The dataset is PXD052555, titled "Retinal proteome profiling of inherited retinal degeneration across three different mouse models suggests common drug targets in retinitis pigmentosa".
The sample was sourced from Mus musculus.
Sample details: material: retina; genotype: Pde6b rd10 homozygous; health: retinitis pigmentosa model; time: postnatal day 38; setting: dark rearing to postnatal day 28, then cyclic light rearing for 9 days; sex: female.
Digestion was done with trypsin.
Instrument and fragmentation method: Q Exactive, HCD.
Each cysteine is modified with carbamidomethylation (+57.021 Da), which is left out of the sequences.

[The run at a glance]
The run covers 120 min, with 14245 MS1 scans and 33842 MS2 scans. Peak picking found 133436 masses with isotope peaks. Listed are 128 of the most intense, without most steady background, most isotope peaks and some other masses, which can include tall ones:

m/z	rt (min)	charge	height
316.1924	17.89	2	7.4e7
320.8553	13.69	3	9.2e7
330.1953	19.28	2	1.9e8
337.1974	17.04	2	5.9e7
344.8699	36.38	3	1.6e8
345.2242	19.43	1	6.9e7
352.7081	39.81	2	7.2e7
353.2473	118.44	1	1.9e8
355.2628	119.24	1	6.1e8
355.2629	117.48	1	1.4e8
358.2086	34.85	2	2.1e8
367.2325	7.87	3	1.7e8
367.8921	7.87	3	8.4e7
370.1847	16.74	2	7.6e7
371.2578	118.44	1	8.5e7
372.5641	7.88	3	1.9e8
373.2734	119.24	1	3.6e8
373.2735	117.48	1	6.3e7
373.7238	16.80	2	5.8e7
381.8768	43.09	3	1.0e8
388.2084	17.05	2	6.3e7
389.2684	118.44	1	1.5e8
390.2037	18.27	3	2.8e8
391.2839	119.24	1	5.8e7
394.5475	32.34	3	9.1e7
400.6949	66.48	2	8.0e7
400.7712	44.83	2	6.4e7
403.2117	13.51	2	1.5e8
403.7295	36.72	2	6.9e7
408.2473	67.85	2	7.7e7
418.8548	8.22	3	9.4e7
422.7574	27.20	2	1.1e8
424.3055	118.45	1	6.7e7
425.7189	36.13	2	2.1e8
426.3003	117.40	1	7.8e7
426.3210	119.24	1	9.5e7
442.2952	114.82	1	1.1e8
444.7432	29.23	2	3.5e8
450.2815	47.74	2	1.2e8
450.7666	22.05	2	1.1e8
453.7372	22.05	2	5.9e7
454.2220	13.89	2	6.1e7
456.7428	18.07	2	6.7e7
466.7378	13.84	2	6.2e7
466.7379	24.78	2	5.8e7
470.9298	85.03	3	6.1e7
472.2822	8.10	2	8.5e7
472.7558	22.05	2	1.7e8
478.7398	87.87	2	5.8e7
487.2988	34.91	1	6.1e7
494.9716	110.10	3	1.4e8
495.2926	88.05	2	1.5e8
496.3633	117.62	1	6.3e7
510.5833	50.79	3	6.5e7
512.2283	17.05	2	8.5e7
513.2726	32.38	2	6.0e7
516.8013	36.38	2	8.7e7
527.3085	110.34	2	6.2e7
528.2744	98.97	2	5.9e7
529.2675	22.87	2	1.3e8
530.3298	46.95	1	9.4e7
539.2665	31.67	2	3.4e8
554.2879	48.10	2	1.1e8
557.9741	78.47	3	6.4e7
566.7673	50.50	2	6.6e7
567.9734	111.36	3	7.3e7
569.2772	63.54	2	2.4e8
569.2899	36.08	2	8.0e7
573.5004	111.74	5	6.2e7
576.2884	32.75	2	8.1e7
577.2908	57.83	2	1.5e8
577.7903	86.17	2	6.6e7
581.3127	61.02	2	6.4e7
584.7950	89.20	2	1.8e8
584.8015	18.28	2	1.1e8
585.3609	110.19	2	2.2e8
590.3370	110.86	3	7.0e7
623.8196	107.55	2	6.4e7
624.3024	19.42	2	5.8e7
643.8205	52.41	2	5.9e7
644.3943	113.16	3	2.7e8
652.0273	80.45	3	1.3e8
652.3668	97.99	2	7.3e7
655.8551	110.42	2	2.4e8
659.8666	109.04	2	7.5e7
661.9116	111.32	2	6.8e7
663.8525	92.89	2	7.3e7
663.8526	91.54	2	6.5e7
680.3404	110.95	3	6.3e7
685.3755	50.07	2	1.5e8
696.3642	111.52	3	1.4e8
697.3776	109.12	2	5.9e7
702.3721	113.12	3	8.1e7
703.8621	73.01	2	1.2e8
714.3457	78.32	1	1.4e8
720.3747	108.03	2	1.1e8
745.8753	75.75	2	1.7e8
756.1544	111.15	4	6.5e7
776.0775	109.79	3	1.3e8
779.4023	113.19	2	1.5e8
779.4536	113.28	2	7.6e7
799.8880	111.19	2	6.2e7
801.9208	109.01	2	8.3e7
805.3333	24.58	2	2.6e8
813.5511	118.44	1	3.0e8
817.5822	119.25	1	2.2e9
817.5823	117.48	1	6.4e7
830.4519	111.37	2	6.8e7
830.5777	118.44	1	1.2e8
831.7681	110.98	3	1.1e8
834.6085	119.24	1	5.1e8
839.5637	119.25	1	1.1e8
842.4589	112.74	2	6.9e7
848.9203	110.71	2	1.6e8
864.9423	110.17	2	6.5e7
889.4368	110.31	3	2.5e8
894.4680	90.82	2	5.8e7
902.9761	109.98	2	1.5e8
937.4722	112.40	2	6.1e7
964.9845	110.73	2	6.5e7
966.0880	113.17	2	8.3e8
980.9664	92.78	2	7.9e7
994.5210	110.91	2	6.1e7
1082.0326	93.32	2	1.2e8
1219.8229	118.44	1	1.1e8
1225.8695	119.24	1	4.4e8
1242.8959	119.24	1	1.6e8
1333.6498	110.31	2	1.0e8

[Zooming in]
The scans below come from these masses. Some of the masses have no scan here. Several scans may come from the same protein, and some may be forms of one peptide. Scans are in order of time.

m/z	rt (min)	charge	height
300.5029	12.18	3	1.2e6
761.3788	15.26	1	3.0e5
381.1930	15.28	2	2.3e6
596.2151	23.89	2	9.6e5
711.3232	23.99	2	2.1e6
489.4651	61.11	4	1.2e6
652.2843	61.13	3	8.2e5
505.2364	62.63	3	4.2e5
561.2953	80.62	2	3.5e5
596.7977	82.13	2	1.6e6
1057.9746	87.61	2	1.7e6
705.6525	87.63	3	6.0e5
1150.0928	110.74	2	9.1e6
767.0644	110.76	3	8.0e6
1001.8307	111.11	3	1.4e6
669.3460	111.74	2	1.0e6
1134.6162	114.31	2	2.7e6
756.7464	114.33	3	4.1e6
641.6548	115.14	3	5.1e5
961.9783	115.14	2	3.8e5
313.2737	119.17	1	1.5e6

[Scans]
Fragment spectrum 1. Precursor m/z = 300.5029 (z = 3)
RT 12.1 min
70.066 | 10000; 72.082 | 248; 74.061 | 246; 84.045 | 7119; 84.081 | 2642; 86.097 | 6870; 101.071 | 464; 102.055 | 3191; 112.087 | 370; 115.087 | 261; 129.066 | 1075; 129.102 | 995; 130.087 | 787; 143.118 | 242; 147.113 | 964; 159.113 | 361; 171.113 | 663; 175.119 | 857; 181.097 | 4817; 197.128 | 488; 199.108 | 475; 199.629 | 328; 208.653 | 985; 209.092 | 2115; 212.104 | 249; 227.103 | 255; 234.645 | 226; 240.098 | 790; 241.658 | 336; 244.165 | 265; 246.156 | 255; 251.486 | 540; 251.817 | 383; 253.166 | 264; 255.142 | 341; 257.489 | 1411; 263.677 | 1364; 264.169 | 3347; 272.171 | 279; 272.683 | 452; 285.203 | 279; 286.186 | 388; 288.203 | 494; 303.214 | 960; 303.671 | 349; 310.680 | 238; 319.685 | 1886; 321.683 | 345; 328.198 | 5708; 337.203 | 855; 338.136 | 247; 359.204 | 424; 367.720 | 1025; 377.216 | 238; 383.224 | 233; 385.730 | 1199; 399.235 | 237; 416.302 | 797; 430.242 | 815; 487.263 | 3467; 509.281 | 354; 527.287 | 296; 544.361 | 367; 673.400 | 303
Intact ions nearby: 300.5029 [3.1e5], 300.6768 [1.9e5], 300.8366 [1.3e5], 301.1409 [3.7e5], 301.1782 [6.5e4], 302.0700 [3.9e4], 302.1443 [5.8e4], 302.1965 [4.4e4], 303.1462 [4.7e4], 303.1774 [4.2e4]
Explained peaks:
P immonium: 70.066
E-H2O immonium: 84.045
L/I immonium: 86.097
y5-H2O 2+: 328.198
y4-NH3 2+: 264.169
a1: 102.055
K-NH3 immonium: 84.081
b2-H2O: 209.092
y6 3+: 257.489
y6 2+: 385.730
y1-H2O: 129.102
y3 2+: 208.653
y1: 147.113
y2: 303.214
y5 2+: 337.203
y3: 416.302
y1-NH3: 130.087
a2: 199.108
Q immonium: 101.071
y4 2+: 272.683
y2-NH3: 286.186
R-NH3 immonium: 112.087
y4: 544.361
y5: 673.400
y2-H2O: 285.203
b2: 227.103
b3-H2O: 338.136
y1 2+: 74.061
y6-NH3 2+: 377.216
Call: EPEQLRK
Match probability: 0.99
Protein: Heterogeneous nuclear ribonucleoprotein A1 (Hnrnpa1, P49312) (or a close relative)

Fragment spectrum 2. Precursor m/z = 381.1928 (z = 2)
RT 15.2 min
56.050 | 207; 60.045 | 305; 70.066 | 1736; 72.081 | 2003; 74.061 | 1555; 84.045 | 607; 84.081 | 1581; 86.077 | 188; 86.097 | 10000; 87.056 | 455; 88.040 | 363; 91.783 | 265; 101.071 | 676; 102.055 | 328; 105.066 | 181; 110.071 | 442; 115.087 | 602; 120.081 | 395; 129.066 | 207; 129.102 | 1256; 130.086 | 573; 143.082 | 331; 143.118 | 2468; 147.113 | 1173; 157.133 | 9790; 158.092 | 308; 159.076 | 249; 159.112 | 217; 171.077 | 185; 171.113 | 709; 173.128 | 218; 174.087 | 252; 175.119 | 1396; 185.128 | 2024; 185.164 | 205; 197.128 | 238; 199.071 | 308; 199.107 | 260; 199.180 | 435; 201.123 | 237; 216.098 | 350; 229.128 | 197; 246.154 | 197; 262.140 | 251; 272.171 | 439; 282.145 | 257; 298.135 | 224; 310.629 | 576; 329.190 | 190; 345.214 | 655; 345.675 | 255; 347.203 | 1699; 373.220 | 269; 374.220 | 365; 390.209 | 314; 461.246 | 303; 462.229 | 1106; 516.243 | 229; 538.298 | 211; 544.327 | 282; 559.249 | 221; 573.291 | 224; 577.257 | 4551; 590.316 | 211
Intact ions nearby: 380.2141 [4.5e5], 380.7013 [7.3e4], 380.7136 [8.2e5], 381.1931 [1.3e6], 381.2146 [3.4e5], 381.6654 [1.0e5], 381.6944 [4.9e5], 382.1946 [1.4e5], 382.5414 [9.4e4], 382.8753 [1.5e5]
Explained peaks:
L/I immonium: 86.097
a2: 157.133
y5: 577.257
b2: 185.128
y3: 347.203
T immonium: 74.061
y1: 175.119
y4: 462.229
D immonium: 88.040
y1-NH3: 158.092
b3-H2O: 282.145
y6 2+: 345.675
y5-H2O: 559.249
y2: 246.154
y2-NH3: 229.128
y3-H2O: 329.190
Call: ALDDTAR
Match probability: 0.99
Protein: Lamin-B1 (Lmnb1, P14733)

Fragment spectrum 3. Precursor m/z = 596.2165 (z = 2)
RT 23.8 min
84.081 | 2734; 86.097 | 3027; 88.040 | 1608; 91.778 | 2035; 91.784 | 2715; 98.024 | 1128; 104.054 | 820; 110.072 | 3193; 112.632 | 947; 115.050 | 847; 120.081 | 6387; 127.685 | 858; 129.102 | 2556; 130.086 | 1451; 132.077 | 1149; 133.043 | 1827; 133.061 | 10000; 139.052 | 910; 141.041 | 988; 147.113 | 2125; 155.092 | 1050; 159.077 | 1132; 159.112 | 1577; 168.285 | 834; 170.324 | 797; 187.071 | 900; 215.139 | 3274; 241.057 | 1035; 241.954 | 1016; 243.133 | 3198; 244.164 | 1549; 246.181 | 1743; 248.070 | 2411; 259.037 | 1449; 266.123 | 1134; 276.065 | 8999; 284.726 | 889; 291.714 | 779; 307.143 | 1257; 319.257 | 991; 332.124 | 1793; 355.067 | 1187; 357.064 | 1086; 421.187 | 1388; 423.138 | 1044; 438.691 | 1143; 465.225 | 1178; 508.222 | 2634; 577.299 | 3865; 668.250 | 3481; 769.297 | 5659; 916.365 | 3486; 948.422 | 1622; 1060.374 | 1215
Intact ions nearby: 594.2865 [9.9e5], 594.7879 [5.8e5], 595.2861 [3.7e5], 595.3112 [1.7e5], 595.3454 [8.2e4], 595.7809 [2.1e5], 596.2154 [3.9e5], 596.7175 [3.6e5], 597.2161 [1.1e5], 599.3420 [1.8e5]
Explained peaks:
b2: 276.065
F immonium: 120.081
y6: 769.297
y7: 916.365
y5: 668.250
K-NH3 immonium: 84.081
y4: 508.222
y1-H2O: 129.102
a2: 248.070
y1: 147.113
C(cam) immonium: 133.043
a1: 88.040
y1-NH3: 130.086
y3: 421.187
y2: 307.143
b3: 423.138
Call: DCFTCSNCK
Match probability: 0.99
Protein: Four and a half LIM domains protein 1 (Fhl1, P97447)

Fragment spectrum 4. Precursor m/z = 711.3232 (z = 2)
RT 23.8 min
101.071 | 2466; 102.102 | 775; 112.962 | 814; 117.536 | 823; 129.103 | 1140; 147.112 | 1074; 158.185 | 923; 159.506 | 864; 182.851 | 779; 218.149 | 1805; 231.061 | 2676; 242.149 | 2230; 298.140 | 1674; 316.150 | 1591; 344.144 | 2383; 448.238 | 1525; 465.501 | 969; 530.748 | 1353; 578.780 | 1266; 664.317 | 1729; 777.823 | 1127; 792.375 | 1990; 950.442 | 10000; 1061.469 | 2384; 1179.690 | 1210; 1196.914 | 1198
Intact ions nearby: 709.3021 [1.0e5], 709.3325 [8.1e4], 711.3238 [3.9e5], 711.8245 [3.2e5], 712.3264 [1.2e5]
Explained peaks:
y9: 950.442
b2: 231.061
Q immonium: 101.071
y10-NH3: 1061.469
b3: 344.144
int LQ: 242.149
y7: 792.375
y2: 218.149
y6: 664.317
a3: 316.150
y4: 448.238
y10-H2O 2+: 530.748
y1-H2O: 129.103
y1: 147.112
Call: DDLQGTQSETEAK
Match probability: 0.99
Protein: Sarcolemmal membrane-associated protein (Slmap, Q3URD3)

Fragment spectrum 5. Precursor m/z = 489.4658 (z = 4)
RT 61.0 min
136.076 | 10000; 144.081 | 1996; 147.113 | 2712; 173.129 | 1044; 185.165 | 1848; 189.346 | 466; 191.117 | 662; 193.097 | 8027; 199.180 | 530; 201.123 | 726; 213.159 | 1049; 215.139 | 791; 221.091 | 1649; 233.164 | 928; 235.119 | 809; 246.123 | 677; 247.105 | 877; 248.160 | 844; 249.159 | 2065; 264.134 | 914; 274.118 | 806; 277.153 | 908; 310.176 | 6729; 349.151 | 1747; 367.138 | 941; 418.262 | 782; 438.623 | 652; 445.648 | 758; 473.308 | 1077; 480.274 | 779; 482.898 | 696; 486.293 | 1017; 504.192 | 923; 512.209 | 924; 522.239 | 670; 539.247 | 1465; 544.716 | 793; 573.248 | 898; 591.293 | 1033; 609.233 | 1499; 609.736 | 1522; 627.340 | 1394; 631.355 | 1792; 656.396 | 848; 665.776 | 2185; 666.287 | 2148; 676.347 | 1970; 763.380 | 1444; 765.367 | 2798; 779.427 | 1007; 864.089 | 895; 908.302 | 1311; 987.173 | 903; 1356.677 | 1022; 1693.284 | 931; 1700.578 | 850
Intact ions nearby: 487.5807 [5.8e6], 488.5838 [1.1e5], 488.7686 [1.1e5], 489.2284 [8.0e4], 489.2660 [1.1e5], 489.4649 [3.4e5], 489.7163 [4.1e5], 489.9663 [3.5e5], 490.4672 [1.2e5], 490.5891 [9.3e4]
Explained peaks:
Y immonium: 136.076
a2: 193.097
y2: 310.176
y1: 147.113
y11 2+: 665.776
int YI-CO: 249.159
b3: 349.151
b2: 221.091
y10 2+ 13C: 609.736
y10 2+: 609.233
y5: 539.247
int HGGD: 367.138
b4: 512.209
int YI: 277.153
y9 2+: 544.716
Call: GYQYILECDHHGGDYK
Match probability: 0.99
Protein: Beta-crystallin A1 (Cryba1, P02525)

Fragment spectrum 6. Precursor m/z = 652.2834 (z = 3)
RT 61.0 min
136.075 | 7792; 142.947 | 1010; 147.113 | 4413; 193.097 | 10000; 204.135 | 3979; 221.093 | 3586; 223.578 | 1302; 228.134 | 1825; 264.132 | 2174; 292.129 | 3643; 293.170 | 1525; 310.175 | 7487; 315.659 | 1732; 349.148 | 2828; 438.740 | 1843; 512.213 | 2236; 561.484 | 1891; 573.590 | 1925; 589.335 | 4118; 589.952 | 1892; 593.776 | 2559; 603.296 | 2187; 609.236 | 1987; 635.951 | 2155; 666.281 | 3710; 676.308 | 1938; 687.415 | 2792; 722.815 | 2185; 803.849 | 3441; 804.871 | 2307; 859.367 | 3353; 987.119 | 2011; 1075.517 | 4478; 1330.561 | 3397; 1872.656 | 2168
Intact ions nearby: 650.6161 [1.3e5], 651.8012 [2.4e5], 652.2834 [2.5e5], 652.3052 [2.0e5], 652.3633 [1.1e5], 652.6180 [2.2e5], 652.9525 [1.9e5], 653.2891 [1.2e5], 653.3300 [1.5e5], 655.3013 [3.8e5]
Same neutral mass as scan 5, in a different charge state and at about the same time. The peaks in common include scan 5's b2, b3, b4, y1, y2 and y10 2+.
Explained peaks:
a2: 193.097
Y immonium: 136.075
y2: 310.175
y1: 147.113
int YQ: 292.129
b2: 221.093
y13 2+: 803.849
y11: 1330.561
y14-NH3 2+: 859.367
b3: 349.148
b4: 512.213
int YQ-CO: 264.132
y10 2+: 609.236
y6: 676.308
Call: GYQYILECDHHGGDYK
Match probability: 0.99
Protein: Beta-crystallin A1 (Cryba1, P02525)

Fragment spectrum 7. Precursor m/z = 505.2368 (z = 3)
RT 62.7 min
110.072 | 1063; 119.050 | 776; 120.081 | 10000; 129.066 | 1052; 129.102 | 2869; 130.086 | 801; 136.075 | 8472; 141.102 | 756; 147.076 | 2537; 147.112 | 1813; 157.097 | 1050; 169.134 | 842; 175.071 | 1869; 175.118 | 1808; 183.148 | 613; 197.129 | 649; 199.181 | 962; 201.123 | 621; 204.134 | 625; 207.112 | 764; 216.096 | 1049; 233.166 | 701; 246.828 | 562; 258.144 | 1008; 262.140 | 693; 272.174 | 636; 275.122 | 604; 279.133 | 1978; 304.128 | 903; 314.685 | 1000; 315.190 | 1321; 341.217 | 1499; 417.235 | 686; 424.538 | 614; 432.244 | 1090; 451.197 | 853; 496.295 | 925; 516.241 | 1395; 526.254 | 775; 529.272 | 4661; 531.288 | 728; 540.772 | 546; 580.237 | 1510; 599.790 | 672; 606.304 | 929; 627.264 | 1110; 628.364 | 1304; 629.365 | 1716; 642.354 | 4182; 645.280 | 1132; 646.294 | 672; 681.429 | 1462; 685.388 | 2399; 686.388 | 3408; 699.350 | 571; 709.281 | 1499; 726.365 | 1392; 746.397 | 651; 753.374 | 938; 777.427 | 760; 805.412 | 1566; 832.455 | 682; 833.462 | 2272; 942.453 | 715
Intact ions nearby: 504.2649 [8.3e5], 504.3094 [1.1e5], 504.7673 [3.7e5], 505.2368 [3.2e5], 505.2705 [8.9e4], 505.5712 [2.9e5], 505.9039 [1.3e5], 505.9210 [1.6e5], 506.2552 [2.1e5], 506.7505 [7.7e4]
Explained peaks:
Y immonium: 136.075
b5: 529.272
b6: 642.354
y1: 175.118
b7: 805.412
y4: 580.237
y5: 709.281
y4-CH4SO: 516.241
y5-CH4SO: 645.280
y10-NH3 2+: 627.264
y3: 451.197
a7: 777.427
Call: SRLGDLYEEEM[Oxidation]R
Match probability: 0.99
Protein: Vimentin (Vim, P20152)

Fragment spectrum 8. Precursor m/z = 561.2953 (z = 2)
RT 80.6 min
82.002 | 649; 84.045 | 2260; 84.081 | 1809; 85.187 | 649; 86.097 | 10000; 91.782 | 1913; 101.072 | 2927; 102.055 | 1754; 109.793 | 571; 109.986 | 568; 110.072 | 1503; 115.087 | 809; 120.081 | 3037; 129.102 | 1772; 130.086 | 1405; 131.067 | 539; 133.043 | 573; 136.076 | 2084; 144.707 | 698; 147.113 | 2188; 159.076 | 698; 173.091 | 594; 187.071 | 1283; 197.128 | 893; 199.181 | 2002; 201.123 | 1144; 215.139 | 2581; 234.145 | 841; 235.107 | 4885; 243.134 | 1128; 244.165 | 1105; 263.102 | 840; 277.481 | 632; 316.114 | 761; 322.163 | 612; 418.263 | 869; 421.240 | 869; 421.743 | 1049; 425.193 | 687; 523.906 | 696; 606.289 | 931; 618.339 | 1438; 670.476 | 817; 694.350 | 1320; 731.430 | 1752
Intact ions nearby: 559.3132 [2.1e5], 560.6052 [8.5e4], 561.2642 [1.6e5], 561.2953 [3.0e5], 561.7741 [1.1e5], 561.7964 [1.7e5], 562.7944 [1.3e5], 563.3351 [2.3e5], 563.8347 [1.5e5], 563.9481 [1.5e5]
Explained peaks:
L/I immonium: 86.097
a2: 235.107
F immonium: 120.081
Q immonium: 101.072
int IE-CO: 215.139
E-H2O immonium: 84.045
y1: 147.113
K-NH3 immonium: 84.081
y1-H2O: 129.102
E immonium: 102.055
y7: 731.430
y1-NH3: 130.086
int IS: 201.123
int IE: 243.134
y8-H2O 2+: 421.240
y4: 418.263
y2: 234.145
b2: 263.102
Call: DFQIEAAISK
Match probability: 0.99
Protein: Very long-chain specific acyl-CoA dehydrogenase, mitochondrial (Acadvl, P50544)

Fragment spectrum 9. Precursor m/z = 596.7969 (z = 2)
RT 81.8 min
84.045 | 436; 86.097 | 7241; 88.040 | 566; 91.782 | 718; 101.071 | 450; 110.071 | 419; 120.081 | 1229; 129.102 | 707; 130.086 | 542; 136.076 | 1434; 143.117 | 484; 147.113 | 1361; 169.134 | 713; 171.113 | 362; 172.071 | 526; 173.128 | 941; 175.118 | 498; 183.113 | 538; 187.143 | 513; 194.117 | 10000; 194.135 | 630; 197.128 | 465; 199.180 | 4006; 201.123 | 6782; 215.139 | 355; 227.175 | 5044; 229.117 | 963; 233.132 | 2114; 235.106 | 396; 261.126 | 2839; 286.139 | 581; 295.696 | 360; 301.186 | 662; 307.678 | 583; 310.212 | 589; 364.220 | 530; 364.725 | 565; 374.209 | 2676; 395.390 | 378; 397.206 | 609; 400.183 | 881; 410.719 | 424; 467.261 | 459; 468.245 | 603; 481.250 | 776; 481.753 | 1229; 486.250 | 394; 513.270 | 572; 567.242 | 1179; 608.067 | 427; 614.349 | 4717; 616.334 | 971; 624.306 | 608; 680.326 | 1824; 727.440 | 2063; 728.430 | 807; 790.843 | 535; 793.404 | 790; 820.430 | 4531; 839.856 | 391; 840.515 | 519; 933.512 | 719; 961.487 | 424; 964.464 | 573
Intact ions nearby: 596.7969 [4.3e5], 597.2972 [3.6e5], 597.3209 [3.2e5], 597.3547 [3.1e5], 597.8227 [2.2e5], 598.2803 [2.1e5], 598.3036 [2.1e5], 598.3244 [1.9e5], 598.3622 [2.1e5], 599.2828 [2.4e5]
Explained peaks:
L/I immonium: 86.097
a2: 201.123
y6: 680.326
y1: 147.113
y5: 567.242
b2: 229.117
b4: 400.183
y7: 793.404
y1-H2O: 129.102
y3-CH4SO: 301.186
y7 2+: 397.206
b3: 286.139
y9: 964.464
b5: 513.270
a1: 88.040
y1-NH3: 130.086
Call: DIGNIISDAM[Oxidation]K
Match probability: 0.99
Protein: 60 kDa heat shock protein, mitochondrial (Hspd1, P63038)

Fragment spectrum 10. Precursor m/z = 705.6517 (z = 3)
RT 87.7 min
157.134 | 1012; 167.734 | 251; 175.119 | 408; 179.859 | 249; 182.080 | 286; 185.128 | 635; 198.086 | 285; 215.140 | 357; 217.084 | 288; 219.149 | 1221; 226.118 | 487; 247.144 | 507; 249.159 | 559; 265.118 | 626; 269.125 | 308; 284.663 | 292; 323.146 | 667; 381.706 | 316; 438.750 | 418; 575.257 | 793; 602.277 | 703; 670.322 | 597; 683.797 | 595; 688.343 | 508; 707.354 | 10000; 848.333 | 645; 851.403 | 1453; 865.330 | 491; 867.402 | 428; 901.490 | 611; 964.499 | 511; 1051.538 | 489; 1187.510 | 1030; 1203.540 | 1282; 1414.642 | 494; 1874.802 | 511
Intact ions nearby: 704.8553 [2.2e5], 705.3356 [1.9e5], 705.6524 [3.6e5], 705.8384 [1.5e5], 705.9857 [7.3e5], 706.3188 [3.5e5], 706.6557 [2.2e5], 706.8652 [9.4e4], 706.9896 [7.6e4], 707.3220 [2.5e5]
Explained peaks:
y7: 851.403
y5: 575.257
a2: 265.118
y8: 964.499
y6: 688.343
b10: 865.330
y1: 182.080
Call: YEGSGDGGAAAQSLYIANHAY
Match probability: 0.90
Protein: Fructose-bisphosphate aldolase C (Aldoc, P05063)

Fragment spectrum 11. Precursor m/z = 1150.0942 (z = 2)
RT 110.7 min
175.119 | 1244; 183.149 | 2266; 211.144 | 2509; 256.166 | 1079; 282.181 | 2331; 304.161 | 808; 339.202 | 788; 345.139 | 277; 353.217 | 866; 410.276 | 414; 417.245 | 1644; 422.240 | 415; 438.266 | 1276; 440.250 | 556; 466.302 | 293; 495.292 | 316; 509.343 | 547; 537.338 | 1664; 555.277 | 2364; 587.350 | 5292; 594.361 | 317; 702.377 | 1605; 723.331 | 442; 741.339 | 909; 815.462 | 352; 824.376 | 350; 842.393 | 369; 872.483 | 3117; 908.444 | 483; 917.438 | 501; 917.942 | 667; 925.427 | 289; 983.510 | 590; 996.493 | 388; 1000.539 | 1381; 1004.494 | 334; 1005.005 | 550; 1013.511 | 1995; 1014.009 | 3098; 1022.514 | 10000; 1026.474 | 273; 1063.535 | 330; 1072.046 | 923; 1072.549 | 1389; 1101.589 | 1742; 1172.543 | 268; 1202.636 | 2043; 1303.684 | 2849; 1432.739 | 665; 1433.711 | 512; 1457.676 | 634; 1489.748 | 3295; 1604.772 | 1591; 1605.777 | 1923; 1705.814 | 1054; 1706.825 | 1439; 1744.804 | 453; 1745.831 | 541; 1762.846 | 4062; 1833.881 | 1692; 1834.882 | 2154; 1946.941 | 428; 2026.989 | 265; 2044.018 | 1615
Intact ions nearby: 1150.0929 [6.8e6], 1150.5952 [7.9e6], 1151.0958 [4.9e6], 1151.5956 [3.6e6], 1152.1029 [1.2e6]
Explained peaks:
y20 2+: 1022.514
y5: 587.350
y17: 1762.846
y14: 1489.748
y8: 872.483
y20-H2O 2+ 13C: 1014.009
y12: 1303.684
int PL: 211.144
int PLAGTD: 555.277
int PLA: 282.181
int PL-CO: 183.149
y18 13C: 1834.882
y11: 1202.636
y20-H2O 2+: 1013.511
y15 13C: 1605.777
y10: 1101.589
y18: 1833.881
b6: 537.338
y3: 417.245
y20: 2044.018
y6: 702.377
y15: 1604.772
y16 13C: 1706.825
y21 2+ 13C: 1072.549
y9: 1000.539
y1: 175.119
b3: 256.166
y16: 1705.814
y21 2+: 1072.046
b4: 353.217
y2: 304.161
int PLAG: 339.202
y18 2+ 13C: 917.942
y13: 1432.739
y9-NH3: 983.510
int PLAGT: 440.250
a6: 509.343
y17-NH3: 1745.831
y18 2+: 917.438
y18-H2O 2+: 908.444
b11: 996.493
y7: 815.462
y21-NH3 2+: 1063.535
b7: 594.361
b5: 466.302
int AGTD: 345.139
y20-NH3: 2026.989
Call: GVVPLAGTDGETTTQGLDGLLER
Match probability: 0.99
Protein: Fructose-bisphosphate aldolase C (Aldoc, P05063)

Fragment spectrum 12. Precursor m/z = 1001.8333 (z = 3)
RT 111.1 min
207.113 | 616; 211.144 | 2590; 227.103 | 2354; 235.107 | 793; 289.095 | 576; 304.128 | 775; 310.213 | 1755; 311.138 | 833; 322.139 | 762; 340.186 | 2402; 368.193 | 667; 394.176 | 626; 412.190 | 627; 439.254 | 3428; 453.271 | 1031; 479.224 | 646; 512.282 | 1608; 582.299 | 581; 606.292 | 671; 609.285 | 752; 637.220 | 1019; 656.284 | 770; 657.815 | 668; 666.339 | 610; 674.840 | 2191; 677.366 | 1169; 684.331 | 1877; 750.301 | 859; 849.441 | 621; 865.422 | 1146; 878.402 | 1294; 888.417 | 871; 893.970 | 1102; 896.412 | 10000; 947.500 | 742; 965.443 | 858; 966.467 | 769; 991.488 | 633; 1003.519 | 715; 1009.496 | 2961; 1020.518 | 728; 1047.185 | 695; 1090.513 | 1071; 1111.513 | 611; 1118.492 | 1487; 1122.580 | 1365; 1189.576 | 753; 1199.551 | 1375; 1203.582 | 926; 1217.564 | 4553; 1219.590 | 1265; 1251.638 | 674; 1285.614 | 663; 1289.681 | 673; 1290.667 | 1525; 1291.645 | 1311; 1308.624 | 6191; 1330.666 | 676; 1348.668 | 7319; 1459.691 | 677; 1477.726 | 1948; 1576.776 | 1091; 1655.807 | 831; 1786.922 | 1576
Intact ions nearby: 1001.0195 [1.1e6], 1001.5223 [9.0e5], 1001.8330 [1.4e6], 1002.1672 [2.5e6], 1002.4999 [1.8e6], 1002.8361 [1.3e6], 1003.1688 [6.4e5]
Explained peaks:
y8: 896.412
y12: 1348.668
b11: 1217.564
int PIVE: 439.254
y9: 1009.496
int PI: 211.144
int PEI: 340.186
int EP: 227.103
y12 2+: 674.840
y13: 1477.726
y6: 684.331
int IVP: 310.213
y4: 512.282
y16: 1786.922
b10: 1118.492
b11-H2O: 1199.551
y10: 1122.580
y8-H2O: 878.402
y16 2+: 893.970
y14: 1576.776
int PEIL: 453.271
int PDGDHD: 637.220
b15: 1655.807
b2: 235.107
b3-H2O: 304.128
b3: 322.139
y12-H2O: 1330.666
y9-H2O: 991.488
a2: 207.113
int CQ: 289.095
Call: YASICQQN[Ammonia-loss]GIVPIVEPEILPDGDHDLK
Match probability: 0.60
Could also be: YASICQ[Ammonia-loss]QNGIVPIVEPEILPDGDHDLK, probability 0.05; YASICQQ[Ammonia-loss]NGIVPIVEPEILPDGDHDLK, probability 0.05
The fragments leave the site open.
Protein: Fructose-bisphosphate aldolase C (Aldoc, P05063) (or a close relative), if the peptide is right

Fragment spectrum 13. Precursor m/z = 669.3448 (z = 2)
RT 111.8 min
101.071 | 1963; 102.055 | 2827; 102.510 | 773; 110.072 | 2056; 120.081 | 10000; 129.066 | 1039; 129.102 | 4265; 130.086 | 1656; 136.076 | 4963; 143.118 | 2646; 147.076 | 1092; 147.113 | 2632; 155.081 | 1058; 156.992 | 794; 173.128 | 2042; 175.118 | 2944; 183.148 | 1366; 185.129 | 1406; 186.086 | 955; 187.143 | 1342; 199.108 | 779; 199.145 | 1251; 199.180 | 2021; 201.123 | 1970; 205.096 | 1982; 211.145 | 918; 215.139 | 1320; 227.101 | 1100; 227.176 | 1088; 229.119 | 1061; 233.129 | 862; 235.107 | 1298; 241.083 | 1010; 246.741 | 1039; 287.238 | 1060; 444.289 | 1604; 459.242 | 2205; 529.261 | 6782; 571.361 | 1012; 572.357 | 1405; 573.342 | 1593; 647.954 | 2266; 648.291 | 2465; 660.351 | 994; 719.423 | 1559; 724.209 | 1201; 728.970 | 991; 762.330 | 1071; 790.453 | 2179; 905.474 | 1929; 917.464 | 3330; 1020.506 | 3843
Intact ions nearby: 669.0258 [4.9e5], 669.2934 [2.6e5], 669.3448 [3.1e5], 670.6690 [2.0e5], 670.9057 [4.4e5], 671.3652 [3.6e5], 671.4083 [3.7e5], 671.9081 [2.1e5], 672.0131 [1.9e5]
Explained peaks:
F immonium: 120.081
y9: 1020.506
y1: 175.118
y7: 790.453
b2: 205.096
Q immonium: 101.071
y8: 905.474
y4: 444.289
y6: 719.423
y5: 572.357
Call: FGIDDAFQGLVR
Match probability: 0.99
Protein: GTP-binding protein Rit2 (Rit2, P70425)

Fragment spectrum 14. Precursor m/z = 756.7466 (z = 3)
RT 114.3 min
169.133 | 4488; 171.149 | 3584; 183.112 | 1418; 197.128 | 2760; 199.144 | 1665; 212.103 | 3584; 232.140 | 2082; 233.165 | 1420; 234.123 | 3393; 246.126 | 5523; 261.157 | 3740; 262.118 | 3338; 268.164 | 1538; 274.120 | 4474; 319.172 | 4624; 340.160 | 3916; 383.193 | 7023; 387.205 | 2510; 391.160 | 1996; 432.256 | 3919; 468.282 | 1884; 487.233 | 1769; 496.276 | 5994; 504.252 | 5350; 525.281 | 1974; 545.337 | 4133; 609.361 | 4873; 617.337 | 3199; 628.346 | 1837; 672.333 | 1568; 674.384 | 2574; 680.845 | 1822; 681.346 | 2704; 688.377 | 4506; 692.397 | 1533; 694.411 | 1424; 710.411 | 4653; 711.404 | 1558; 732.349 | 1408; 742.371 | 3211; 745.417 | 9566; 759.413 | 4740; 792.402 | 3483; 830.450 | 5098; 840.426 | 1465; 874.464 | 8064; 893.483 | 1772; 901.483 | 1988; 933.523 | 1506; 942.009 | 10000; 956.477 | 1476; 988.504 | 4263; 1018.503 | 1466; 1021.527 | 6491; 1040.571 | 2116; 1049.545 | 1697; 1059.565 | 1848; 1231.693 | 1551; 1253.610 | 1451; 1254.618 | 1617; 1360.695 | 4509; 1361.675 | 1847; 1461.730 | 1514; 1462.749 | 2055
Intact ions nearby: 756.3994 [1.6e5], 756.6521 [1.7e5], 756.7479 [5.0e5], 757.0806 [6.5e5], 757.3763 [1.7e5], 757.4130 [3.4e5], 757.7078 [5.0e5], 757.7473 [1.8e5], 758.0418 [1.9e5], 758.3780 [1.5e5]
Explained peaks:
y7: 745.417
y8: 874.464
int PVAD: 383.193
y9: 1021.527
int PVADI: 496.276
int PVADII: 609.361
y3: 319.172
y12: 1360.695
y5: 545.337
y4: 432.256
int PNQ: 340.160
a2: 171.149
y12 2+ 13C: 681.346
y6: 674.384
y2: 232.140
y12 2+: 680.845
b2: 199.144
y12-NH3 2+: 672.333
int PVA: 268.164
y13: 1461.730
b7: 694.411
Call: VVPVADIITPNQFEAELLSGR
Match probability: 0.99
Protein: Pyridoxal kinase (Pdxk, Q8K183)
Likely co-fragmented peptide: NFESLSEAFSVASAAAALSQNR, charge 3, m/z 757.37; its peaks: b2 262.118, b3 391.160, y4 504.252, y5 617.337, y6 688.377, y7 759.413, y8 830.450, y9 901.483

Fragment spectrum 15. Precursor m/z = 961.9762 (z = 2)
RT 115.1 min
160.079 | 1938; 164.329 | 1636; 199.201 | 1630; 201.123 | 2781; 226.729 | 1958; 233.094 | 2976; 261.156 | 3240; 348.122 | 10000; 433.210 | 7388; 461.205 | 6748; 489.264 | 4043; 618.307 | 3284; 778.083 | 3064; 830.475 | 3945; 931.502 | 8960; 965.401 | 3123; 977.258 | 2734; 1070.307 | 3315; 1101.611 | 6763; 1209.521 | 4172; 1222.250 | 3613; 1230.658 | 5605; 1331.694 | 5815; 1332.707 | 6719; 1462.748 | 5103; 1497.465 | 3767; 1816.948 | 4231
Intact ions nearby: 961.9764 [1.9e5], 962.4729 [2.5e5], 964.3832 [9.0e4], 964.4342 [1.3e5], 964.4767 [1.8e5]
Explained peaks:
b3: 348.122
y8: 931.502
a4: 433.210
y10: 1101.611
b4: 461.205
y12 13C: 1332.707
y12: 1331.694
y11: 1230.658
y13: 1462.748
y4: 489.264
y7: 830.475
y5: 618.307
y2: 261.156
b2: 233.094
Call: MTDIMTEGITIVEDINK
Match probability: 0.99
Protein: Syntaxin-binding protein 1 (Stxbp1, O08599)

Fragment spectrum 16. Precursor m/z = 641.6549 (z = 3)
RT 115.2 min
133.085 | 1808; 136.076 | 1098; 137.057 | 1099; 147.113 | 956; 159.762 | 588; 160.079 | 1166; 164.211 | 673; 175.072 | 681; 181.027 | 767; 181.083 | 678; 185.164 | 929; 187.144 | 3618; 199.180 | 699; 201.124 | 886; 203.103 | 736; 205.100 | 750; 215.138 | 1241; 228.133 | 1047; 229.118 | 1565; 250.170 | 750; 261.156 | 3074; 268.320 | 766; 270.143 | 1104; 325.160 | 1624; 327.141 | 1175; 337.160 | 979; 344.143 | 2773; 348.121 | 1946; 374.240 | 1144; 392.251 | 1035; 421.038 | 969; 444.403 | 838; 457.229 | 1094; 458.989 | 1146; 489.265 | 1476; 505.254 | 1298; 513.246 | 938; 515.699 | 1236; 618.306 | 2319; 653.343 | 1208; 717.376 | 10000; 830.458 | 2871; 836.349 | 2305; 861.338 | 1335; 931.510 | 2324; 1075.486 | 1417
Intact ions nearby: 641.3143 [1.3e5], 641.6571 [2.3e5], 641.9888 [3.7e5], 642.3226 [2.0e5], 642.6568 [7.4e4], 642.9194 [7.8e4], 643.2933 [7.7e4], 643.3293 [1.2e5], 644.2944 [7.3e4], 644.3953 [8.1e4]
The same neutral mass as scan 15, at another charge and at about the same time. Shared peaks include that scan's b3, y2, y4, y5, y7 and y8.
Explained peaks:
y6: 717.376
int IT-CO: 187.144
y2: 261.156
y7: 830.458
int VED: 344.143
y8: 931.510
y5: 618.306
b3: 348.121
int DI: 229.118
y4: 489.265
b10-H2O: 1075.486
b8-H2O: 861.338
int IT: 215.138
y3: 374.240
int IVED: 457.229
int IN: 228.133
y1: 147.113
int DI-CO: 201.124
a2: 205.100
Call: MTDIMTEGITIVEDINK
Match probability: 0.99
Protein: Syntaxin-binding protein 1 (Stxbp1, O08599)

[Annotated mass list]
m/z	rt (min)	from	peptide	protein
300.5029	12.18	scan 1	EPEQLRK	Hnrnpa1 (or a close relative)
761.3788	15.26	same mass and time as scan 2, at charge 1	ALDDTAR	Lmnb1
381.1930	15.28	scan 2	ALDDTAR	Lmnb1
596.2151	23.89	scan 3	DCFTCSNCK	Fhl1
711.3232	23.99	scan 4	DDLQGTQSETEAK	Slmap
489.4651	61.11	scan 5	GYQYILECDHHGGDYK	Cryba1
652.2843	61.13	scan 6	GYQYILECDHHGGDYK	Cryba1
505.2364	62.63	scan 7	SRLGDLYEEEM[Oxidation]R	Vim
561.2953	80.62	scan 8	DFQIEAAISK	Acadvl
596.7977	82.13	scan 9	DIGNIISDAM[Oxidation]K	Hspd1
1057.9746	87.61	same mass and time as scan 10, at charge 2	YEGSGDGGAAAQSLYIANHAY	Aldoc
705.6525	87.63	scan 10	YEGSGDGGAAAQSLYIANHAY	Aldoc
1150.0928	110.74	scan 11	GVVPLAGTDGETTTQGLDGLLER	Aldoc
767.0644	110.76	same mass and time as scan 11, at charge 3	GVVPLAGTDGETTTQGLDGLLER	Aldoc
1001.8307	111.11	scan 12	YASICQQN[Ammonia-loss]GIVPIVEPEILPDGDHDLK (uncertain)	Aldoc (or a close relative), if the peptide is right
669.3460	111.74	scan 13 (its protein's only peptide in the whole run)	FGIDDAFQGLVR	Rit2 (rests on one peptide)
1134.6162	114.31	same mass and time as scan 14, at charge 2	VVPVADIITPNQFEAELLSGR	Pdxk
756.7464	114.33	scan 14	VVPVADIITPNQFEAELLSGR	Pdxk
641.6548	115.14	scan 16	MTDIMTEGITIVEDINK	Stxbp1
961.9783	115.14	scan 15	MTDIMTEGITIVEDINK	Stxbp1
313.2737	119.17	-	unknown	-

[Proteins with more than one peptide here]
- Scans 10 and 11: 2 peptides of Fructose-bisphosphate aldolase C (Aldoc, P05063). These scans cover residues 112-134 and 343-363 of its 363 residues. Scan 12 may belong here too.